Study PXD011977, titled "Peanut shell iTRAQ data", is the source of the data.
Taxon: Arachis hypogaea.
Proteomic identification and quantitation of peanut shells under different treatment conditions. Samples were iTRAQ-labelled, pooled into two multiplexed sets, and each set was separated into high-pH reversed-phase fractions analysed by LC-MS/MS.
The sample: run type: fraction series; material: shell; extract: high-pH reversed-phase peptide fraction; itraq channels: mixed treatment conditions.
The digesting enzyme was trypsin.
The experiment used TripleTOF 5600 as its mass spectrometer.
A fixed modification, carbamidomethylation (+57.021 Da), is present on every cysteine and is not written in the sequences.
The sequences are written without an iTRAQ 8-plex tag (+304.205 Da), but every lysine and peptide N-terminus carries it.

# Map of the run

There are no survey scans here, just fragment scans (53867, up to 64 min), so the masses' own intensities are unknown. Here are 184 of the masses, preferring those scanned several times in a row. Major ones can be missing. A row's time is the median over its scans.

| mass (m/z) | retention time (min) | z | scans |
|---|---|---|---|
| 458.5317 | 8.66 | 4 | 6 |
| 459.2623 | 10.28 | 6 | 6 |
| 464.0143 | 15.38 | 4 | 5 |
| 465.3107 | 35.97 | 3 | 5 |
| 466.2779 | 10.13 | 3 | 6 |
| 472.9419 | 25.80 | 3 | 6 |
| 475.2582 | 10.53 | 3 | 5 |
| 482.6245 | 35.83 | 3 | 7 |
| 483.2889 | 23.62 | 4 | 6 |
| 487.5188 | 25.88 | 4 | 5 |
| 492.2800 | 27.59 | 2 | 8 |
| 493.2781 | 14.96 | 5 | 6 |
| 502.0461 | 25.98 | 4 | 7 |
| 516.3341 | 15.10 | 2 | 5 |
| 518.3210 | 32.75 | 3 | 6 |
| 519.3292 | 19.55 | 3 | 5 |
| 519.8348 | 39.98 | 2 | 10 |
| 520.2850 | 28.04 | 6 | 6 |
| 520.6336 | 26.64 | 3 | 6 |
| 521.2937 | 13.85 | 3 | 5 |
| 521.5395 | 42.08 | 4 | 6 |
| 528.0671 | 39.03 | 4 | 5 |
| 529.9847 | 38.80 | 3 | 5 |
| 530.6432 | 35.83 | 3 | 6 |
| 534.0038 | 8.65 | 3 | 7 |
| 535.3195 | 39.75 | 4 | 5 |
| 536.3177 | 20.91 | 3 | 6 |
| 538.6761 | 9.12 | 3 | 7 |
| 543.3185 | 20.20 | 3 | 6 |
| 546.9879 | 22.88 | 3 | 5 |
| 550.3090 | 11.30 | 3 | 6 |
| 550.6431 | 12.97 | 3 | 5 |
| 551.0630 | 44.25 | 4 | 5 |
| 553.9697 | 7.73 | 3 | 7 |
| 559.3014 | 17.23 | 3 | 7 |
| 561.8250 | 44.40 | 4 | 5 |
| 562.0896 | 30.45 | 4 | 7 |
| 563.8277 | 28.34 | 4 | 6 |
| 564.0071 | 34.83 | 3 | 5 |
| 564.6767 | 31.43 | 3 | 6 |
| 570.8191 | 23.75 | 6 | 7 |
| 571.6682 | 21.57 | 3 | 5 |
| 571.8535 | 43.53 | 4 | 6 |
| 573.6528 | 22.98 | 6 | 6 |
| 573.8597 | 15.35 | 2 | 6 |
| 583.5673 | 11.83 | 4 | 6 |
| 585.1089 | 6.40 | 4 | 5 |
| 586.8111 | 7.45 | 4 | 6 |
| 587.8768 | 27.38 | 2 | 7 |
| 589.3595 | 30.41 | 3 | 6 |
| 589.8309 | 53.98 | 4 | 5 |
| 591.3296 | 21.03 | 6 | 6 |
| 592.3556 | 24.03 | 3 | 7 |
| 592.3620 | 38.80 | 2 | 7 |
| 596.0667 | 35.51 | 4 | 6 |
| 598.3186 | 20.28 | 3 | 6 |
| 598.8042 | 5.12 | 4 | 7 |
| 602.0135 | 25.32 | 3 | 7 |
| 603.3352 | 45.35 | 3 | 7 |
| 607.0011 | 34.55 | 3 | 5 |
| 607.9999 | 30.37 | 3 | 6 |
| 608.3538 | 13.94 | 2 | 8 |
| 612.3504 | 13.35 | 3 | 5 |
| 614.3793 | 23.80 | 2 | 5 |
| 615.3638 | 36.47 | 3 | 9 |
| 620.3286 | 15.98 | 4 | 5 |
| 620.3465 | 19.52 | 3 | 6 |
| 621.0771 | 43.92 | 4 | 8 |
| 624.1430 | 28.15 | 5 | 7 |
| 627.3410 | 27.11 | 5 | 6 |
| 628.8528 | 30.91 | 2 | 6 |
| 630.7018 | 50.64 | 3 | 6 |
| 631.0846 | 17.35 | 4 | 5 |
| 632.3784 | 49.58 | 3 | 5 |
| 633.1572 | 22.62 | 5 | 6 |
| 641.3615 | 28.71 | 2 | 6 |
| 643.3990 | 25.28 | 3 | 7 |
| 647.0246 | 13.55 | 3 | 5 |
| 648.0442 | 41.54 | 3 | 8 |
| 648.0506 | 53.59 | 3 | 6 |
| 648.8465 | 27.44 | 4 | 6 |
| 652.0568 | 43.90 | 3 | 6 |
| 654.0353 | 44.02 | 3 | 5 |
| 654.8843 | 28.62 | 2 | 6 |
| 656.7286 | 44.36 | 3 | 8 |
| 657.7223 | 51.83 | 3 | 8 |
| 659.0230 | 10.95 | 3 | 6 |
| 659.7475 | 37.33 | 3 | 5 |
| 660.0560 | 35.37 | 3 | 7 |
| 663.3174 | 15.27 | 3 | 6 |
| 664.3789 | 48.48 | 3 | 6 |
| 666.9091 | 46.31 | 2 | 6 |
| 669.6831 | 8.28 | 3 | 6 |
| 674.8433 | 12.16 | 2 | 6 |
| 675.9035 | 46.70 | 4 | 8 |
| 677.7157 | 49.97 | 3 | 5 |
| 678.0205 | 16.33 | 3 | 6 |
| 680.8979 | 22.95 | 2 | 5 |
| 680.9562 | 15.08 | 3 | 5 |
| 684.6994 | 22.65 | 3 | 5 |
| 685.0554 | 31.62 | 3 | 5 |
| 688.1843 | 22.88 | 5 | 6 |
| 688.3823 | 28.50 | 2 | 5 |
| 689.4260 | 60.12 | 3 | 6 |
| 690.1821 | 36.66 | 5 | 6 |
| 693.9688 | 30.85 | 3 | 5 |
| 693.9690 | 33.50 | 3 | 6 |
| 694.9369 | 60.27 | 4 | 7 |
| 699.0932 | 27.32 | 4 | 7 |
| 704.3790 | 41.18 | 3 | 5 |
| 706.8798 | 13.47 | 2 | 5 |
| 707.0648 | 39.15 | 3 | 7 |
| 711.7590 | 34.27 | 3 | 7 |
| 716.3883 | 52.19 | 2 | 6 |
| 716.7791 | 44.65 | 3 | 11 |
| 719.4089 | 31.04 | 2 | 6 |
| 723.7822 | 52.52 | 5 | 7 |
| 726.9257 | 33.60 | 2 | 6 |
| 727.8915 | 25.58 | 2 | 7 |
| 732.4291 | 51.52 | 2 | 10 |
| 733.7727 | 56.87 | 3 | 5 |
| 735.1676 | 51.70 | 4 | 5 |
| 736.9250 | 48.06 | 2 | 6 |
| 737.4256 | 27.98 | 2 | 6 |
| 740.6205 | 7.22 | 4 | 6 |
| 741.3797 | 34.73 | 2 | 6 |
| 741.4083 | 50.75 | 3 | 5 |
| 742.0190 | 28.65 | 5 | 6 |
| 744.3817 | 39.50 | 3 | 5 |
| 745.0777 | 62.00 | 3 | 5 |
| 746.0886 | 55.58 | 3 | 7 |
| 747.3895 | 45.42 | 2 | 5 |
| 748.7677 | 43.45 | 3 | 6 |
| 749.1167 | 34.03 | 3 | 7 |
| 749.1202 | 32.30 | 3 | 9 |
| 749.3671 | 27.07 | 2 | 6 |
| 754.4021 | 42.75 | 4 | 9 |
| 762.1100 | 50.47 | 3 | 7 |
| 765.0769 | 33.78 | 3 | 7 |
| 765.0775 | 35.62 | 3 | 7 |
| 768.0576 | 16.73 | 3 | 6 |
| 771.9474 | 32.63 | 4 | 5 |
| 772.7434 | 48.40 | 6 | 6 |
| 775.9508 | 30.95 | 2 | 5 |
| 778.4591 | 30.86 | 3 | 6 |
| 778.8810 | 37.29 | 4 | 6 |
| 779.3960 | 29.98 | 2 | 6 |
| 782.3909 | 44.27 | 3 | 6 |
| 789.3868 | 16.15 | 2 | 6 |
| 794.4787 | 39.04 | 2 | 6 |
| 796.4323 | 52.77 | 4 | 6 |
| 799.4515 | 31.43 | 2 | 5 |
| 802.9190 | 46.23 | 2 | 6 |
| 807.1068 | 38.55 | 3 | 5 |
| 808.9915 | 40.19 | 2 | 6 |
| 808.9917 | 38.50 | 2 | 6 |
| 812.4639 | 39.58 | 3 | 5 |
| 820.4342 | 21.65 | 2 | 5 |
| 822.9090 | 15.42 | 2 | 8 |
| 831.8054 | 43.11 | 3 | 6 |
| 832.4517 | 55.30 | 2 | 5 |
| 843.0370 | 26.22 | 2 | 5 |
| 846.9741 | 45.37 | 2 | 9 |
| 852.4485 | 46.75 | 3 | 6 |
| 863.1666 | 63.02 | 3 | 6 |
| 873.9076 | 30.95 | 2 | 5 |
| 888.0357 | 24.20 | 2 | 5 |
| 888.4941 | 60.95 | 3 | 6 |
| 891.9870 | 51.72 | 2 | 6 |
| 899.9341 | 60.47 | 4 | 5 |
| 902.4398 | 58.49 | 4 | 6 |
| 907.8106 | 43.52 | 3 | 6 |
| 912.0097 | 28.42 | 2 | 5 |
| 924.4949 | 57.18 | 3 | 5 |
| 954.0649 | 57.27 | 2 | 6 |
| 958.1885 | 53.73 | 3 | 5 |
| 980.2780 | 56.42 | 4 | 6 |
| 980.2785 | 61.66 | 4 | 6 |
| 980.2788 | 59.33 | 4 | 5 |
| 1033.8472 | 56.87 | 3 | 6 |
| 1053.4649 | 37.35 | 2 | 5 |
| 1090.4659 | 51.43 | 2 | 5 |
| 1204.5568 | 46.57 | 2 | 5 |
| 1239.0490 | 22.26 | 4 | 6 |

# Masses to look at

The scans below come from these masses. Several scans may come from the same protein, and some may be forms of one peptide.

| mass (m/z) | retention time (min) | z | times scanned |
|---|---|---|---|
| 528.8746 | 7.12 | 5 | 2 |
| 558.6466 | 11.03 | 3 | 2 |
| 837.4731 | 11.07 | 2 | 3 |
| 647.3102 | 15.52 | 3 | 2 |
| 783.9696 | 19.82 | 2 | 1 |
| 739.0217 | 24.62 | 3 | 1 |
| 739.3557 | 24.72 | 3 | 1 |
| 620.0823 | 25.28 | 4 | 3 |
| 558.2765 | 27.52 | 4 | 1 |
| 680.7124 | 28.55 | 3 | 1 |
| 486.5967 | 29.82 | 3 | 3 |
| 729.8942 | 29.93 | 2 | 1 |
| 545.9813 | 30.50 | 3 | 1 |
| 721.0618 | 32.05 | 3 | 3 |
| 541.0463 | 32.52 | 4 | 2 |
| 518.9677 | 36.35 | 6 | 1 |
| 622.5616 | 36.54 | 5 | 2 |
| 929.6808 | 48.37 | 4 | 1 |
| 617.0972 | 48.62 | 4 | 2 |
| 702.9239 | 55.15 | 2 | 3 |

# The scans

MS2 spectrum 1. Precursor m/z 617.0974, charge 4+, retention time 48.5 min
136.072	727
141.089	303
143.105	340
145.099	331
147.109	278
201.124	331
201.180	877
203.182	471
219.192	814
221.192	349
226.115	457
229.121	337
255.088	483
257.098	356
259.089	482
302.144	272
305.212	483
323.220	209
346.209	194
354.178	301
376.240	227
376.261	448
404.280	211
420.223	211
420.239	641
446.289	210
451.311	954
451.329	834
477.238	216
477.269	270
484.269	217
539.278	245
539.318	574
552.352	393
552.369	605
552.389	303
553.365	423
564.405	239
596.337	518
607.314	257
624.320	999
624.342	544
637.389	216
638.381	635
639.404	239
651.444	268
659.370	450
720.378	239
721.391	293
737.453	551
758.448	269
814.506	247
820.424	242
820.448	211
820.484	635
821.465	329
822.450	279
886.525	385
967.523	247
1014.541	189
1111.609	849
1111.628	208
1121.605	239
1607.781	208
Suggested sequence: N[Deamidated]GFPVFATVVEANYVTK
Match confidence: 99%
Other possibilities: -
Source protein: DNA replication licensing factor MCM2 (Ahy_A01g001093, A0A445EM19)
Labelled peaks: 451.311 = y1, 552.369 = y2, 651.444 = y3, 814.506 = y4, 420.239 = b1, 477.269 = b2, 624.320 = b3, 721.391 = b4, 820.448 = b5, 967.523 = b6, 1111.609 = y7-17, 1014.541 = y16-18(2+), 607.314 = b3-17, 1121.605 = b8-18, 596.337 = a3, 305.212 = tag ion

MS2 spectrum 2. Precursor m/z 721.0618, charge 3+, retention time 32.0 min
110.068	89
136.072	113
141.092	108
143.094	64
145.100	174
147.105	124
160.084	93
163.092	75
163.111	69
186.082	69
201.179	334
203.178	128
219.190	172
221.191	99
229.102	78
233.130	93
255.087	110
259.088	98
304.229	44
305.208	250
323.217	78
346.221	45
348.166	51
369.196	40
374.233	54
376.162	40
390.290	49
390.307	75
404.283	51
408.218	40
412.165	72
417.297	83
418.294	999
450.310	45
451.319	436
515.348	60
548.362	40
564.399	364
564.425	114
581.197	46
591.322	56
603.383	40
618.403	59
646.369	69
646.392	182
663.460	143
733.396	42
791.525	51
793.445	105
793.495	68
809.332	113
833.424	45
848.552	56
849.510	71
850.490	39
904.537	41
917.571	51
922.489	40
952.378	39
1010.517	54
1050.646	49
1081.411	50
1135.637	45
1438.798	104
Suggested sequence: LPMFGCTDSGQVIK
Match confidence: 99%
Other possibilities: -
Source protein: Ribulose bisphosphate carboxylase small subunit (rbcS, A0A075M506)
Labelled peaks: 451.319 = y1, 564.399 = y2, 663.460 = y3, 791.525 = y4, 848.552 = y5, 418.294 = b1, 515.348 = b2, 646.392 = b3, 793.445 = b4, 850.490 = b5, 1010.517 = b6, 917.571 = y6-18, 390.307 = a1, 618.403 = a3

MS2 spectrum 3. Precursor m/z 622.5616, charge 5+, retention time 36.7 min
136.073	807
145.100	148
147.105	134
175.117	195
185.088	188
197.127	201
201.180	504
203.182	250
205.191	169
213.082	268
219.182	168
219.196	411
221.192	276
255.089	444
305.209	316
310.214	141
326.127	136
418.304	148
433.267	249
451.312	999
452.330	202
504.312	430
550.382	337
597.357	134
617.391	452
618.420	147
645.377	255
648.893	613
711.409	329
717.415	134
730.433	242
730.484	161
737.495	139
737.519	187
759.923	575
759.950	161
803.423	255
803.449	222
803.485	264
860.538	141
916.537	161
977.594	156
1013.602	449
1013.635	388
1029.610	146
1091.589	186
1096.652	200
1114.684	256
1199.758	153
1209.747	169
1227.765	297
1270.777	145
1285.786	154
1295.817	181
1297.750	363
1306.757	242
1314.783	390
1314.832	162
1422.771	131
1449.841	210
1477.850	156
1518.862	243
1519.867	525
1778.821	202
Suggested sequence: KFETLSYLPDLTDEQLRK
Match confidence: 99%
Other possibilities: -
Source protein: Ribulose bisphosphate carboxylase small subunit (rbcS, A0A075M506)
Labelled peaks: 451.312 = y1, 977.594 = y5, 1306.757 = y8, 711.409 = y9(2+), 1518.862 = y10, 759.923 = y10(2+), 737.519 = b1, 1013.635 = b3, 1114.684 = b4, 1227.765 = b5, 1314.783 = b6, 1477.850 = b7, 645.377 = y8-17(2+), 1096.652 = b4-18, 1209.747 = b5-18, 1297.750 = b6-17, 648.893 = b6-18(2+), 730.433 = b7-18(2+), 1199.758 = a5

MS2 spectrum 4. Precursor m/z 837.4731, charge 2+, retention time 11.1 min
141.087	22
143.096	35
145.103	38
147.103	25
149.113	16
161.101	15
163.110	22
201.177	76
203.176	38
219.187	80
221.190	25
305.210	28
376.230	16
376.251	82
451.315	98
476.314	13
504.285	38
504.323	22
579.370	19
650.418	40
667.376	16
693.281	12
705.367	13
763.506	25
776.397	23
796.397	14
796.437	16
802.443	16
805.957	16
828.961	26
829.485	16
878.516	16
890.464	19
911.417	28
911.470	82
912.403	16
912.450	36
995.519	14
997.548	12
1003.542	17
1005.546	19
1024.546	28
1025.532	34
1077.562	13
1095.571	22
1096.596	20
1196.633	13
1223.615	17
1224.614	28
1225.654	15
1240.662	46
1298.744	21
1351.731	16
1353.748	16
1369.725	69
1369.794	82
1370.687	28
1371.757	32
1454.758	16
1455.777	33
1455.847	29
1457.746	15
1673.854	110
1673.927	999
Suggested sequence: AQYEDIAQK
Match confidence: 99%
Other possibilities: -
Source protein: Keratin, type II cytoskeletal 1 (KRT1, P04264, Homo sapiens) (or a close relative), a common contaminant
Labelled peaks: 451.315 = y1, 579.370 = y2, 650.418 = y3, 763.506 = y4, 878.516 = y5, 504.285 = y6(2+), 376.251 = b1, 667.376 = b3, 1024.546 = b6, 1095.571 = b7, 1223.615 = b8, 1077.562 = b7-18, 476.314 = a2, 828.961 = parent-17(2+)

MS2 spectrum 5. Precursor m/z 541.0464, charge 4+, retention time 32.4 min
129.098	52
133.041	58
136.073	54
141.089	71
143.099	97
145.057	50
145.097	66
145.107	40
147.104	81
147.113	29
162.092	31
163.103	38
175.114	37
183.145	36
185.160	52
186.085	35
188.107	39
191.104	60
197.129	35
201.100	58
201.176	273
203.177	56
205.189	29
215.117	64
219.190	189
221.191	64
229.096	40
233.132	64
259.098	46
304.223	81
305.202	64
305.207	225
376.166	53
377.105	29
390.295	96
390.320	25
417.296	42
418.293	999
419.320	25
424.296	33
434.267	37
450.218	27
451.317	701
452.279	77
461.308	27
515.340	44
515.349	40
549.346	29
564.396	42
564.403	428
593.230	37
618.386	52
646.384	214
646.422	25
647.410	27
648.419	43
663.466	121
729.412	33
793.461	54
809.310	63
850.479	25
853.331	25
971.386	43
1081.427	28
Same neutral mass as scan 2, in a different charge state and at about the same time. The peaks in common include that scan's b1, b2, b3, b4, b5, y1, y2 and y3.
Suggested sequence: LPMFGCTDSGQVIK
Match confidence: 99%
Other possibilities: -
Source protein: Ribulose bisphosphate carboxylase small subunit (rbcS, A0A075M506)
Labelled peaks: 451.317 = y1, 564.403 = y2, 663.466 = y3, 418.293 = b1, 515.349 = b2, 646.384 = b3, 793.461 = b4, 850.479 = b5, 390.295 = a1, 618.386 = a3, 186.085 = internal GQ, 376.166 = internal PMF

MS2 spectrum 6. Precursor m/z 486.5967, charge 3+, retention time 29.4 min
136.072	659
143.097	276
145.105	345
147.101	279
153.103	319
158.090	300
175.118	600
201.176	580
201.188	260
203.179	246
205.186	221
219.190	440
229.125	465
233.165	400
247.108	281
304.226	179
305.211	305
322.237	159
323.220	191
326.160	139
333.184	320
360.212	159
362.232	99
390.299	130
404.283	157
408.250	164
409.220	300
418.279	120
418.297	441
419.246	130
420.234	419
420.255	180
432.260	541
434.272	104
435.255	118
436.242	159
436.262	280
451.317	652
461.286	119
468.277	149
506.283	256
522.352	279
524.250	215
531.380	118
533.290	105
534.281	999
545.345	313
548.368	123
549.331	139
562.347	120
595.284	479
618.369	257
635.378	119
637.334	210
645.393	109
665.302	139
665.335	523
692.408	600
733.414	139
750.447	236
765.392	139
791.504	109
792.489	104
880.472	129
Suggested sequence: MISNIADYAR
Match confidence: 98%
Other possibilities: -
Source protein: Protein ROOT HAIR DEFECTIVE 3 homolog (Ahy_B09g095199, A0A444XDZ6)
Labelled peaks: 175.118 = y1, 409.220 = y3, 524.250 = y4, 595.284 = y5, 549.331 = b2, 158.090 = y1-17, 229.125 = y2-17, 618.369 = b3-18, 305.211 = tag ion

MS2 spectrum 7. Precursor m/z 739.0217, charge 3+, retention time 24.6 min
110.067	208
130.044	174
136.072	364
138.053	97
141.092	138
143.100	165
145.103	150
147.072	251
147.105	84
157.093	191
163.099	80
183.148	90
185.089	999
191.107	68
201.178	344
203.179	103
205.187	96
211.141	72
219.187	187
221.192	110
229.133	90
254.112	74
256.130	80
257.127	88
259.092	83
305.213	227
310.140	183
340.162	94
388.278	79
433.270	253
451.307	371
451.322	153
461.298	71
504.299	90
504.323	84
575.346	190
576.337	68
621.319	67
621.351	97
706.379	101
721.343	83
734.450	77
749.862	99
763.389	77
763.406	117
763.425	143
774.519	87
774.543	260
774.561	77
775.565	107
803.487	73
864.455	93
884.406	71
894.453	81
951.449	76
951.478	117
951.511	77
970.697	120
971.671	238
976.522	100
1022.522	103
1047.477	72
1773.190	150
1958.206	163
Suggested sequence: QAAMGMGAPNQHLMYYQ
Match confidence: 90%
Other possibilities: -
Source protein: RRM domain-containing protein (Ahy_A01g001734, A0A445EPN4)
Labelled peaks: 310.140 = y2, 433.270 = b1, 504.299 = b2, 575.346 = b3, 706.379 = b4, 763.406 = b5, 894.453 = b6, 951.478 = b7, 1022.522 = b8, 749.862 = b12(2+), 305.213 = tag ion

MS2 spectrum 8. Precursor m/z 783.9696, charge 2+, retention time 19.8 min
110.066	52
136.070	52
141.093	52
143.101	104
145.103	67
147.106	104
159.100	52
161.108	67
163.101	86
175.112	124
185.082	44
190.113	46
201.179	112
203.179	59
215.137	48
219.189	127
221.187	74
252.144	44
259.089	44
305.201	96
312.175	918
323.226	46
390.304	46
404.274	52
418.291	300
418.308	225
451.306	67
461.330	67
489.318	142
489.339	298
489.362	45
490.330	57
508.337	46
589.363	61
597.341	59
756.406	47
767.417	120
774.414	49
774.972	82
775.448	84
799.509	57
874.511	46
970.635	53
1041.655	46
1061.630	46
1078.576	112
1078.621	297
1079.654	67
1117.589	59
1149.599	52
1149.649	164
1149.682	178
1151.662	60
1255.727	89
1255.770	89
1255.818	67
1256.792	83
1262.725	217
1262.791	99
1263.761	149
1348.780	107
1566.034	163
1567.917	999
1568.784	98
Suggested sequence: LAPTIGIAVDHR
Match confidence: 99%
Other possibilities: -
Source protein: 60S ribosomal protein L13 (Ahy_A10g049496, A0A445B795)
Labelled peaks: 312.175 = y2, 767.417 = y7, 1078.621 = y10, 1149.649 = y11, 418.291 = b1, 489.339 = b2, 970.635 = b7, 1041.655 = b8, 1255.770 = b10, 390.304 = a1, 461.330 = a2, 774.972 = parent-18(2+), 775.448 = parent-17(2+)

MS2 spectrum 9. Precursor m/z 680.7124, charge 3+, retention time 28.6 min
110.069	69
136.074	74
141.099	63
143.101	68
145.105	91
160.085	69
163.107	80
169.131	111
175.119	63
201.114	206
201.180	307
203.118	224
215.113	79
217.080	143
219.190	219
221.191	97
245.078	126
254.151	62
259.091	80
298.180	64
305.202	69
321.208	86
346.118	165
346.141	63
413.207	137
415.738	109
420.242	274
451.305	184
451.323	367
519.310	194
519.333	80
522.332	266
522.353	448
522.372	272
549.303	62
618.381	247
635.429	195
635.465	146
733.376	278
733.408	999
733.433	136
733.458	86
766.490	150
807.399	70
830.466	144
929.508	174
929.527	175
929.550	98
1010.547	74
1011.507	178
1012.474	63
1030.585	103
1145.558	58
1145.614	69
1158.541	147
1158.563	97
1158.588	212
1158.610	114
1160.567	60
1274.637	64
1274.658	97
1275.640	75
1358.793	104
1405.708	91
Suggested sequence: DVVDPVTDEMLAK
Match confidence: 99%
Other possibilities: -
Source protein: DNA replication licensing factor MCM2 (Ahy_A01g001093, A0A445EM19)
Labelled peaks: 451.323 = y1, 522.353 = y2, 635.429 = y3, 766.490 = y4, 1010.547 = y6, 420.242 = b1, 519.310 = b2, 618.381 = b3, 733.408 = b4, 830.466 = b5, 929.527 = b6, 1030.585 = b7, 1145.614 = b8, 1274.637 = b9, 1405.708 = b10, 298.180 = internal PVT, 413.207 = internal DPVT, 1275.640 = b9 13C

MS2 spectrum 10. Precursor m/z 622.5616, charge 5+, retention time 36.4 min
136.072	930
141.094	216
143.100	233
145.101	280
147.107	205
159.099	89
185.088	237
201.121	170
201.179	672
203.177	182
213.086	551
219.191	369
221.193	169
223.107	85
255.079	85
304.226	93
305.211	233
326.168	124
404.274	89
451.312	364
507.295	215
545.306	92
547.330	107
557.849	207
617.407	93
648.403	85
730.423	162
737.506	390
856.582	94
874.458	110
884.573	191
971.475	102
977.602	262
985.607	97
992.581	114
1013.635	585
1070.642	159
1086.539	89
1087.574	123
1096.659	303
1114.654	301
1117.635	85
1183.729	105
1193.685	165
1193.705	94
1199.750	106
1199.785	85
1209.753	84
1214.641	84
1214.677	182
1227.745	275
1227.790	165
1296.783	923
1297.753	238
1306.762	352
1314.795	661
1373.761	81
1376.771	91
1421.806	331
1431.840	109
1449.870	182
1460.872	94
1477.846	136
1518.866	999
Same precursor as scan 3 and at about the same time. Recurring here: scan 3's b3, b5, b6, b7, y1, y5, y8 and y10.
Suggested sequence: KFETLSYLPDLTDEQLRK
Match confidence: 99%
Other possibilities: -
Source protein: Ribulose bisphosphate carboxylase small subunit (rbcS, A0A075M506)
Labelled peaks: 451.312 = y1, 977.602 = y5, 1193.685 = y7, 1306.762 = y8, 1421.806 = y9, 1518.866 = y10, 737.506 = b1, 884.573 = b2, 1013.635 = b3, 1114.654 = b4, 557.849 = b4(2+), 1227.745 = b5, 1314.795 = b6, 1477.846 = b7, 1096.659 = b4-18, 1209.753 = b5-18, 1296.783 = b6-18, 1297.753 = b6-17, 730.423 = b7-18(2+), 856.582 = a2, 213.086 = internal PD, 326.168 = internal LPD, 305.211 = tag ion

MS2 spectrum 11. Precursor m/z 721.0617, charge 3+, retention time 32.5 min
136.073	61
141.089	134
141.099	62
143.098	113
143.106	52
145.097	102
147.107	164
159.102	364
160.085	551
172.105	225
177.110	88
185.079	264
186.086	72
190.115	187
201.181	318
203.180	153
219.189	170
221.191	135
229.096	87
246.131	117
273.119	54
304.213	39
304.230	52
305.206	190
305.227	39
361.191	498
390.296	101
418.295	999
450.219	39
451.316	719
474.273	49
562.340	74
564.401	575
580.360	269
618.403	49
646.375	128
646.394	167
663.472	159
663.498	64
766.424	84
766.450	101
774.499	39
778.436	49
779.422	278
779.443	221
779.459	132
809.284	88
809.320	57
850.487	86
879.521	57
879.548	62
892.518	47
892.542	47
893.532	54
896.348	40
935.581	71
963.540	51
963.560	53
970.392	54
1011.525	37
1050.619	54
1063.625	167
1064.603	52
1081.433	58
Same precursor as scan 2 and at about the same time. The peaks in common include scan 2's b1, b3, b5, y1, y2 and y3.
Suggested sequence: LPMFGCTDSGQVIK
Match confidence: 99%
Other possibilities: -
Source protein: Ribulose bisphosphate carboxylase small subunit (rbcS, A0A075M506)
Labelled peaks: 451.316 = y1, 564.401 = y2, 663.472 = y3, 935.581 = y6, 1050.619 = y7, 418.295 = b1, 646.394 = b3, 850.487 = b5, 774.499 = y4-17, 390.296 = a1, 618.403 = a3, 273.119 = internal SGQ

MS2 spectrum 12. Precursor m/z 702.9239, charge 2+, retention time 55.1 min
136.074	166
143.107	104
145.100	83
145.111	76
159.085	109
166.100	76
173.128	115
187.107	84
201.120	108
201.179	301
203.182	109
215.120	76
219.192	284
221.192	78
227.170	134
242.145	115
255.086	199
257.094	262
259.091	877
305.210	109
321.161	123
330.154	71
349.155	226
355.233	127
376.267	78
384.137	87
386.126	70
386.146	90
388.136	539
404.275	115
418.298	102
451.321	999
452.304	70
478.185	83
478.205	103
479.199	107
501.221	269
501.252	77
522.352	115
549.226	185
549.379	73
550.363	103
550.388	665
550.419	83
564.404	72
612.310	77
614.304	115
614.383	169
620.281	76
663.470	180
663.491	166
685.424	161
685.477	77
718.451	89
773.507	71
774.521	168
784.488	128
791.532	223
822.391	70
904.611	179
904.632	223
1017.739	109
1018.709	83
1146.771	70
Suggested sequence: unassigned

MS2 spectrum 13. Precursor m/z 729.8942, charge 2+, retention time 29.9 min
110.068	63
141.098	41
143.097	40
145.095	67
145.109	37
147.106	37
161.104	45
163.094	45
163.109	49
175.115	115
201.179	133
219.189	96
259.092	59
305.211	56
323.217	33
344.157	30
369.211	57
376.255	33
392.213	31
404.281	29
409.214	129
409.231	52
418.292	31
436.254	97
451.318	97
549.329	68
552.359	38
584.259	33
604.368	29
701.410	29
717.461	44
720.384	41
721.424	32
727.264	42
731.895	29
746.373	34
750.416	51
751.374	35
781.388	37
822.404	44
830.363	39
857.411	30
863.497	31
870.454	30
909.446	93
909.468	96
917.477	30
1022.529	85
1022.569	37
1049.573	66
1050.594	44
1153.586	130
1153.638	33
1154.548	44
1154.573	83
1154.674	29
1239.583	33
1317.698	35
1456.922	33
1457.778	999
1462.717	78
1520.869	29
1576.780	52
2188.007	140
Suggested sequence: MISNIADYAR isolated at M+1
Match confidence: 95%
Other possibilities: -
Source protein: Protein ROOT HAIR DEFECTIVE 3 homolog (Ahy_B09g095199, A0A444XDZ6)
Labelled peaks: 822.404 = y7, 909.446 = y8, 1022.529 = y9, 436.254 = b1, 750.416 = b4, 863.497 = b5, 1049.573 = b7, 720.384 = parent-18(2+), 1457.778 = parent, 305.211 = tag ion

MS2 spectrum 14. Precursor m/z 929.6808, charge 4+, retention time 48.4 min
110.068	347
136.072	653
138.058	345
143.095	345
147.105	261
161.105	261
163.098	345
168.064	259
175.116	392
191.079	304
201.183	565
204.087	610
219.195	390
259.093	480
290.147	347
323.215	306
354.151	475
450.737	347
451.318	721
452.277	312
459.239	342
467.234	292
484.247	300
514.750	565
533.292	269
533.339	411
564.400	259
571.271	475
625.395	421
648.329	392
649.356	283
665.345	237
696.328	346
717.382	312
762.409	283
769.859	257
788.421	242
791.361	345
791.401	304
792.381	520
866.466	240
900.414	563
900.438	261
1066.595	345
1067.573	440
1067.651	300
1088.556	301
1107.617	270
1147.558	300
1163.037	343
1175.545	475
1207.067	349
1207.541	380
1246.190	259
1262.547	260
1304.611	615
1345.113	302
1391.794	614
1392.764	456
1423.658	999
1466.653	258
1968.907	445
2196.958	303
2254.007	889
Suggested sequence: LDDHDQFESAGLDDSVEDVRDFDQIMEDR
Match confidence: 90%
Other possibilities: -
Source protein: DNA replication licensing factor MCM2 (Ahy_A01g001093, A0A445EM19)
Labelled peaks: 175.116 = y1, 290.147 = y2, 791.361 = y6, 1423.658 = y11, 769.859 = y12(2+), 2196.958 = y18, 2254.007 = y19, 1163.037 = y20(2+), 900.438 = b5, 514.750 = b6(2+), 1175.545 = b7, 1304.611 = b8, 696.328 = b9(2+), 1262.547 = y22-17(2+)

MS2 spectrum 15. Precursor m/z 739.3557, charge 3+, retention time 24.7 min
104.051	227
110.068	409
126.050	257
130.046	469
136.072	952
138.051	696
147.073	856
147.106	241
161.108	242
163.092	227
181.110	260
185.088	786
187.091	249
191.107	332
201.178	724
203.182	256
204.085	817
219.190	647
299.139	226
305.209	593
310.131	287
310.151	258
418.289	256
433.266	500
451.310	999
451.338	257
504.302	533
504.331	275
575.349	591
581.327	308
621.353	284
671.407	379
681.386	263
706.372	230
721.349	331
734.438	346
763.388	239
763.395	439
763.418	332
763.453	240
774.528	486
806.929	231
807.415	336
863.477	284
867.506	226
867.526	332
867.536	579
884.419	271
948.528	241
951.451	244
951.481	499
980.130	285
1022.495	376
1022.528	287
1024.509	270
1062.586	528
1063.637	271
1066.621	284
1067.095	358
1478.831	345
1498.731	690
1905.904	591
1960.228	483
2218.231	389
Suggested sequence: QAAMGMGAPNQHLMYYQ isolated at M+1
Match confidence: 80%
Other possibilities: QAAMGMGAPN[Deamidated]QHLMYYQ (10%)
Source protein: RRM domain-containing protein (Ahy_A01g001734, A0A445EPN4)
Labelled peaks for the leading candidate: 433.266 = b1, 504.302 = b2, 575.349 = b3, 706.372 = b4, 763.418 = b5, 951.481 = b7, 1022.495 = b8, 1498.731 = b12, 1905.904 = b15, 104.051 = imm(M)

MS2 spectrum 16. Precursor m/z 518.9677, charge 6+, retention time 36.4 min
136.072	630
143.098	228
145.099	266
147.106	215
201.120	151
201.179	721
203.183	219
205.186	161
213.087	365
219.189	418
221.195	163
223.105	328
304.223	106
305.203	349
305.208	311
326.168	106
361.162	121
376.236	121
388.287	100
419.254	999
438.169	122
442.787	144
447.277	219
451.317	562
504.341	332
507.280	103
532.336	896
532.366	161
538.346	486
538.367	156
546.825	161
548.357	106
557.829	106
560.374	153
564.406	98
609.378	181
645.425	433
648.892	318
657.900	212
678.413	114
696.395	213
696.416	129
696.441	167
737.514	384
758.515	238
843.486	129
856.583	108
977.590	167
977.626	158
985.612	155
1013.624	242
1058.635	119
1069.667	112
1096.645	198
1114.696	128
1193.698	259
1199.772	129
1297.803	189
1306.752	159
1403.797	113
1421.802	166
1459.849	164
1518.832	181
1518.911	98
Same neutral mass as scan 3, in a different charge state and at about the same time. The peaks in common include that scan's b1, b3, y1, y5, y8 and y10.
Suggested sequence: KFETLSYLPDLTDEQLRK
Match confidence: 99%
Other possibilities: -
Source protein: Ribulose bisphosphate carboxylase small subunit (rbcS, A0A075M506)
Labelled peaks: 451.317 = y1, 977.590 = y5, 546.825 = y6(2+), 1193.698 = y7, 1306.752 = y8, 1421.802 = y9, 1518.832 = y10, 737.514 = b1, 442.787 = b2(2+), 1013.624 = b3, 557.829 = b4(2+), 657.900 = b6(2+), 1403.797 = y9-18, 1096.645 = b4-18, 648.892 = b6-18(2+), 1459.849 = b7-18, 856.583 = a2, 985.612 = a3, 326.168 = internal LPD

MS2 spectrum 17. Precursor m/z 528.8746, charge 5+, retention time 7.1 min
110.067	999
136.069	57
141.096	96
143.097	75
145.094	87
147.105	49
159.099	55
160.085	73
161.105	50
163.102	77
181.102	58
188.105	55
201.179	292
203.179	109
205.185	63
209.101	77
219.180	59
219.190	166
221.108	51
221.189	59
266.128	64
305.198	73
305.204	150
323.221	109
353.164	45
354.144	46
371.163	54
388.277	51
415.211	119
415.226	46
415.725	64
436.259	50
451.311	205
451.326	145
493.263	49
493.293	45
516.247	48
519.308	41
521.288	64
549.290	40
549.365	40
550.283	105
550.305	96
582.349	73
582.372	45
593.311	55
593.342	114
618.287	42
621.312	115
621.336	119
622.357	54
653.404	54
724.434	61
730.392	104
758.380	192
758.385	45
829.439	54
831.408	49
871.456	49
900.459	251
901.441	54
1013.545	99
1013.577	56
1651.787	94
Suggested sequence: MGGAHAALMHQQNQHAAMK
Match confidence: 99%
Other possibilities: -
Source protein: RRM domain-containing protein (Ahy_A01g001734, A0A445EPN4)
Labelled peaks: 451.311 = y1, 582.349 = y2, 653.404 = y3, 724.434 = y4, 436.259 = b1, 493.263 = b2, 550.305 = b3, 621.336 = b4, 758.385 = b5, 829.439 = b6, 415.211 = b6(2+), 900.459 = b7, 1013.545 = b8, 1651.787 = b13, 730.392 = a5, 371.163 = internal QQN

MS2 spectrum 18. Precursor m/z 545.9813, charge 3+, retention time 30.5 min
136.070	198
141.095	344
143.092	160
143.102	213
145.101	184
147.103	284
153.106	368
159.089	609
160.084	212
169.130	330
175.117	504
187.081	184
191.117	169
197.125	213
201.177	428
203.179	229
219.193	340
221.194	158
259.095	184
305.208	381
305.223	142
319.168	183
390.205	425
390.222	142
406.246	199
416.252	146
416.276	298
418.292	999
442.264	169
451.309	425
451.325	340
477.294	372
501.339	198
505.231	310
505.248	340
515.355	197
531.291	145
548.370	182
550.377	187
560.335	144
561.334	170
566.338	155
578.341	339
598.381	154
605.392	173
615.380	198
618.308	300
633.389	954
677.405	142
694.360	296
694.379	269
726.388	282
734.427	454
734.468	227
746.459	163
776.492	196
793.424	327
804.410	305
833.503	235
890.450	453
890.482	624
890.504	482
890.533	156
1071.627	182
Suggested sequence: ITNLPVYDQIR
Match confidence: 99%
Other possibilities: -
Source protein: DNA replication licensing factor MCM2 (Ahy_A01g001093, A0A445EM19)
Labelled peaks: 175.117 = y1, 531.291 = y4, 694.360 = y5, 793.424 = y6, 890.482 = y7, 418.292 = b1, 633.389 = b3, 746.459 = b4, 501.339 = b2-18, 615.380 = b3-18, 605.392 = a3

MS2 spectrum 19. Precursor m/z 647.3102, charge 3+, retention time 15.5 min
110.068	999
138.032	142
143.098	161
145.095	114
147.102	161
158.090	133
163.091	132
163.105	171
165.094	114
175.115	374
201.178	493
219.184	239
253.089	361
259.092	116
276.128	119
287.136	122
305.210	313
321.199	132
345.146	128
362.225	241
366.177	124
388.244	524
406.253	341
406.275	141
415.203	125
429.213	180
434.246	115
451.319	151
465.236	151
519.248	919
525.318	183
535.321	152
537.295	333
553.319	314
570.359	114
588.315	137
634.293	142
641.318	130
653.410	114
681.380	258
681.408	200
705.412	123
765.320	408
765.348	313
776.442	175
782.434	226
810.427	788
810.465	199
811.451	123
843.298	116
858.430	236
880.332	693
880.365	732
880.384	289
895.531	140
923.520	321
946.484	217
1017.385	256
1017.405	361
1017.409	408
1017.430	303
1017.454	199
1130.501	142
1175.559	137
Suggested sequence: TFQELHDMDSQER
Match confidence: 99%
Other possibilities: -
Source protein: J domain-containing protein (Ahy_A03g013632, A0A445DVT5)
Labelled peaks: 519.248 = y4, 765.320 = y6, 880.332 = y7, 1017.405 = y8, 1130.501 = y9, 406.253 = b1, 553.319 = b2, 681.380 = b3, 810.427 = b4, 923.520 = b5, 588.315 = b7(2+), 158.090 = y1-17, 287.136 = y2-17, 535.321 = b2-18, 782.434 = a4, 641.318 = parent-18(3+), 366.177 = internal LHD, 305.210 = tag ion

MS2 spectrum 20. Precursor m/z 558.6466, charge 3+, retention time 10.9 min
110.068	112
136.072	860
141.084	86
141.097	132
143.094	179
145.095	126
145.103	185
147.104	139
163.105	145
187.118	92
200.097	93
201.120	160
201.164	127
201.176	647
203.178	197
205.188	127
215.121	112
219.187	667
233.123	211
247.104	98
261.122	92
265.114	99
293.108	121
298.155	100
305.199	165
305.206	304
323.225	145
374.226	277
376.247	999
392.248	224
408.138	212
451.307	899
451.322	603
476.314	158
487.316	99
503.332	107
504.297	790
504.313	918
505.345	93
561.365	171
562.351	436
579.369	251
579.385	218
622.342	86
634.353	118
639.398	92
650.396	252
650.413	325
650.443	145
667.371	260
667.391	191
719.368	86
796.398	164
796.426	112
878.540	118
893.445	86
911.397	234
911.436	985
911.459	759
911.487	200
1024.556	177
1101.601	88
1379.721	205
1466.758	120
The same neutral mass as scan 4, at another charge and at about the same time. The peaks in common include that scan's b1, b3, y1, y2, y3 and y6(2+).
Suggested sequence: AQYEDIAQK
Match confidence: 99%
Other possibilities: -
Source protein: Keratin, type II cytoskeletal 1 (KRT1, P04264, Homo sapiens) (or a close relative), a common contaminant
Labelled peaks: 451.322 = y1, 579.369 = y2, 650.413 = y3, 878.540 = y5, 504.297 = y6(2+), 376.247 = b1, 504.313 = b2, 667.371 = b3, 796.426 = b4, 911.436 = b5, 561.365 = y2-18, 562.351 = y2-17, 893.445 = b5-18, 476.314 = a2, 408.138 = internal YED

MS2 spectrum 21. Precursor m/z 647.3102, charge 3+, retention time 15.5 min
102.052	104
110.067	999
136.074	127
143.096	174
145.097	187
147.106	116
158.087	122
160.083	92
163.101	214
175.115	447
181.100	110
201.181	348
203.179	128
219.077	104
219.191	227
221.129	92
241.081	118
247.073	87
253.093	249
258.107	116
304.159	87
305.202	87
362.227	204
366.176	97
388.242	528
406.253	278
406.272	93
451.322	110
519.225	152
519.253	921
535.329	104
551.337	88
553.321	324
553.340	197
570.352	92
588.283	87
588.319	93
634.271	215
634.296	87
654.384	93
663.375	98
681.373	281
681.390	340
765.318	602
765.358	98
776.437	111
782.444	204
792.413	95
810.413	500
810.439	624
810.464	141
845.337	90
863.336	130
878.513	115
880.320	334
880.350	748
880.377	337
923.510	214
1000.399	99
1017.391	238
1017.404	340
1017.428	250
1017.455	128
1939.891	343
The same precursor as scan 19 and at about the same time. The peaks in common include that scan's b2, b3, b4, b5, y4, y6, y7 and y8.
Suggested sequence: TFQELHDMDSQER
Match confidence: 99%
Other possibilities: -
Source protein: J domain-containing protein (Ahy_A03g013632, A0A445DVT5)
Labelled peaks: 304.159 = y2, 519.253 = y4, 634.271 = y5, 765.318 = y6, 880.350 = y7, 1017.404 = y8, 406.253 = b1, 553.321 = b2, 681.390 = b3, 810.439 = b4, 923.510 = b5, 863.336 = y7-17, 535.329 = b2-18, 663.375 = b3-18, 792.413 = b4-18, 366.176 = internal LHD

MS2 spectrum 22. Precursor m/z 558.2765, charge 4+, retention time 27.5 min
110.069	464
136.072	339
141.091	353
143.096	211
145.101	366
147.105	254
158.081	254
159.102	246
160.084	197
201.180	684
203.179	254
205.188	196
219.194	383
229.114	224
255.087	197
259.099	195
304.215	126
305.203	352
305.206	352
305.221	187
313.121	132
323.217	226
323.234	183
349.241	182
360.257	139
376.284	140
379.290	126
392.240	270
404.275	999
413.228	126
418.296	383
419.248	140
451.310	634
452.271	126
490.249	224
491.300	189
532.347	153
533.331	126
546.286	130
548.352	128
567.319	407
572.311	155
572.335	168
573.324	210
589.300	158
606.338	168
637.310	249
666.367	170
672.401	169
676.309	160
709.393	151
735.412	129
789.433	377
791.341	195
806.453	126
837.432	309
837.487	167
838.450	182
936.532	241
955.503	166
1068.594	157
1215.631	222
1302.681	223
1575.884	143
Suggested sequence: DRFTMLFSHDADSMPR
Match confidence: 55%
Other possibilities: none of these (45%)
Source protein: Protein ROOT HAIR DEFECTIVE 3 homolog (Ahy_B09g095199, A0A444XDZ6), if the peptide is right
Labelled peaks: 490.249 = y4, 676.309 = y6, 791.341 = y7, 955.503 = b5, 1068.594 = b6, 1215.631 = b7, 1302.681 = b8, 806.453 = b4-18, 392.240 = a1, 548.352 = a2, 110.069 = imm(H)

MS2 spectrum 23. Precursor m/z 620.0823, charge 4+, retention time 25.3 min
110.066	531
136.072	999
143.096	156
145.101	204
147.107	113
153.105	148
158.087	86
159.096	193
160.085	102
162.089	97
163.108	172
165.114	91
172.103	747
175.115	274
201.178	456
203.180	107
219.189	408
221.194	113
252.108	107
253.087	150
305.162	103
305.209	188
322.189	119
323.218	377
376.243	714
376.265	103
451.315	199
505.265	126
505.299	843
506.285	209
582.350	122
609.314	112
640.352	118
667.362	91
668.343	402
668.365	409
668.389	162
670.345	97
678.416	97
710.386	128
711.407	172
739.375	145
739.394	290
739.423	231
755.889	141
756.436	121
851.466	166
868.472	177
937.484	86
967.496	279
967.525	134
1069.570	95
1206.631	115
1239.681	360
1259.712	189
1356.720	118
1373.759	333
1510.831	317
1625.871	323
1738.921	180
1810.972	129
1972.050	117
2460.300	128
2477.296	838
Suggested sequence: unassigned

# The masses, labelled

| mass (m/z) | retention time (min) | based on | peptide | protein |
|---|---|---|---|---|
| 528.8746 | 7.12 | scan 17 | MGGAHAALMHQQNQHAAMK | RRM domain-containing protein (A0A445EPN4) |
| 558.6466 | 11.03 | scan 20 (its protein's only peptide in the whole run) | AQYEDIAQK | KRT1 of Homo sapiens (or a close relative), a contaminant (rests on one peptide) |
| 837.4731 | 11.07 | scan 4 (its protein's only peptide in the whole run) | AQYEDIAQK | KRT1 of Homo sapiens (or a close relative), a contaminant (rests on one peptide) |
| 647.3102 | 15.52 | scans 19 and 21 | TFQELHDMDSQER | J domain-containing protein (A0A445DVT5) |
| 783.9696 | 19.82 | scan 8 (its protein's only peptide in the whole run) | LAPTIGIAVDHR | 60S ribosomal protein L13 (A0A445B795) (rests on one peptide) |
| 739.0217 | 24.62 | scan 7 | QAAMGMGAPNQHLMYYQ | RRM domain-containing protein (A0A445EPN4) |
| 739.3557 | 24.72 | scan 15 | QAAMGMGAPNQHLMYYQ isolated at M+1 (uncertain) | RRM domain-containing protein (A0A445EPN4) |
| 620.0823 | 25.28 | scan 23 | unknown | - |
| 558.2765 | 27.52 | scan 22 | DRFTMLFSHDADSMPR (uncertain) | Protein ROOT HAIR DEFECTIVE 3 homolog (A0A444XDZ6), if the peptide is right |
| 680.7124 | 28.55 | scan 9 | DVVDPVTDEMLAK | DNA replication licensing factor MCM2 (A0A445EM19) |
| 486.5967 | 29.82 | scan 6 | MISNIADYAR | Protein ROOT HAIR DEFECTIVE 3 homolog (A0A444XDZ6) |
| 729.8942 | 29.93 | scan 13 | MISNIADYAR isolated at M+1 | Protein ROOT HAIR DEFECTIVE 3 homolog (A0A444XDZ6) |
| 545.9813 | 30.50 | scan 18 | ITNLPVYDQIR | DNA replication licensing factor MCM2 (A0A445EM19) |
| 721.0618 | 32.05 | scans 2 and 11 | LPMFGCTDSGQVIK | rbcS |
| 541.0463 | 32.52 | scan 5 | LPMFGCTDSGQVIK | rbcS |
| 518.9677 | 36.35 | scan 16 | KFETLSYLPDLTDEQLRK | rbcS |
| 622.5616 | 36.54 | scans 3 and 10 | KFETLSYLPDLTDEQLRK | rbcS |
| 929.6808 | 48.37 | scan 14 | LDDHDQFESAGLDDSVEDVRDFDQIMEDR | DNA replication licensing factor MCM2 (A0A445EM19) |
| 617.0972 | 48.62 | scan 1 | N[Deamidated]GFPVFATVVEANYVTK | DNA replication licensing factor MCM2 (A0A445EM19) |
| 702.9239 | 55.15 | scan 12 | unknown | - |

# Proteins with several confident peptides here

- Scans 1, 9, 14 and 18: 4 peptides of DNA replication licensing factor MCM2 (Ahy_A01g001093, A0A445EM19). These scans cover residues 76-104, 312-322, 457-473 and 692-704 of its 936 residues.
- Scans 2, 3, 5, 10, 11 and 16: 2 peptides of Ribulose bisphosphate carboxylase small subunit (rbcS, A0A075M506). These scans cover residues 62-79 and 123-136 of its 160 residues.
- Scans 7, 15 and 17: 2 peptides of RRM domain-containing protein (Ahy_A01g001734, A0A445EPN4). These scans cover residues 365-400 of its 400 residues.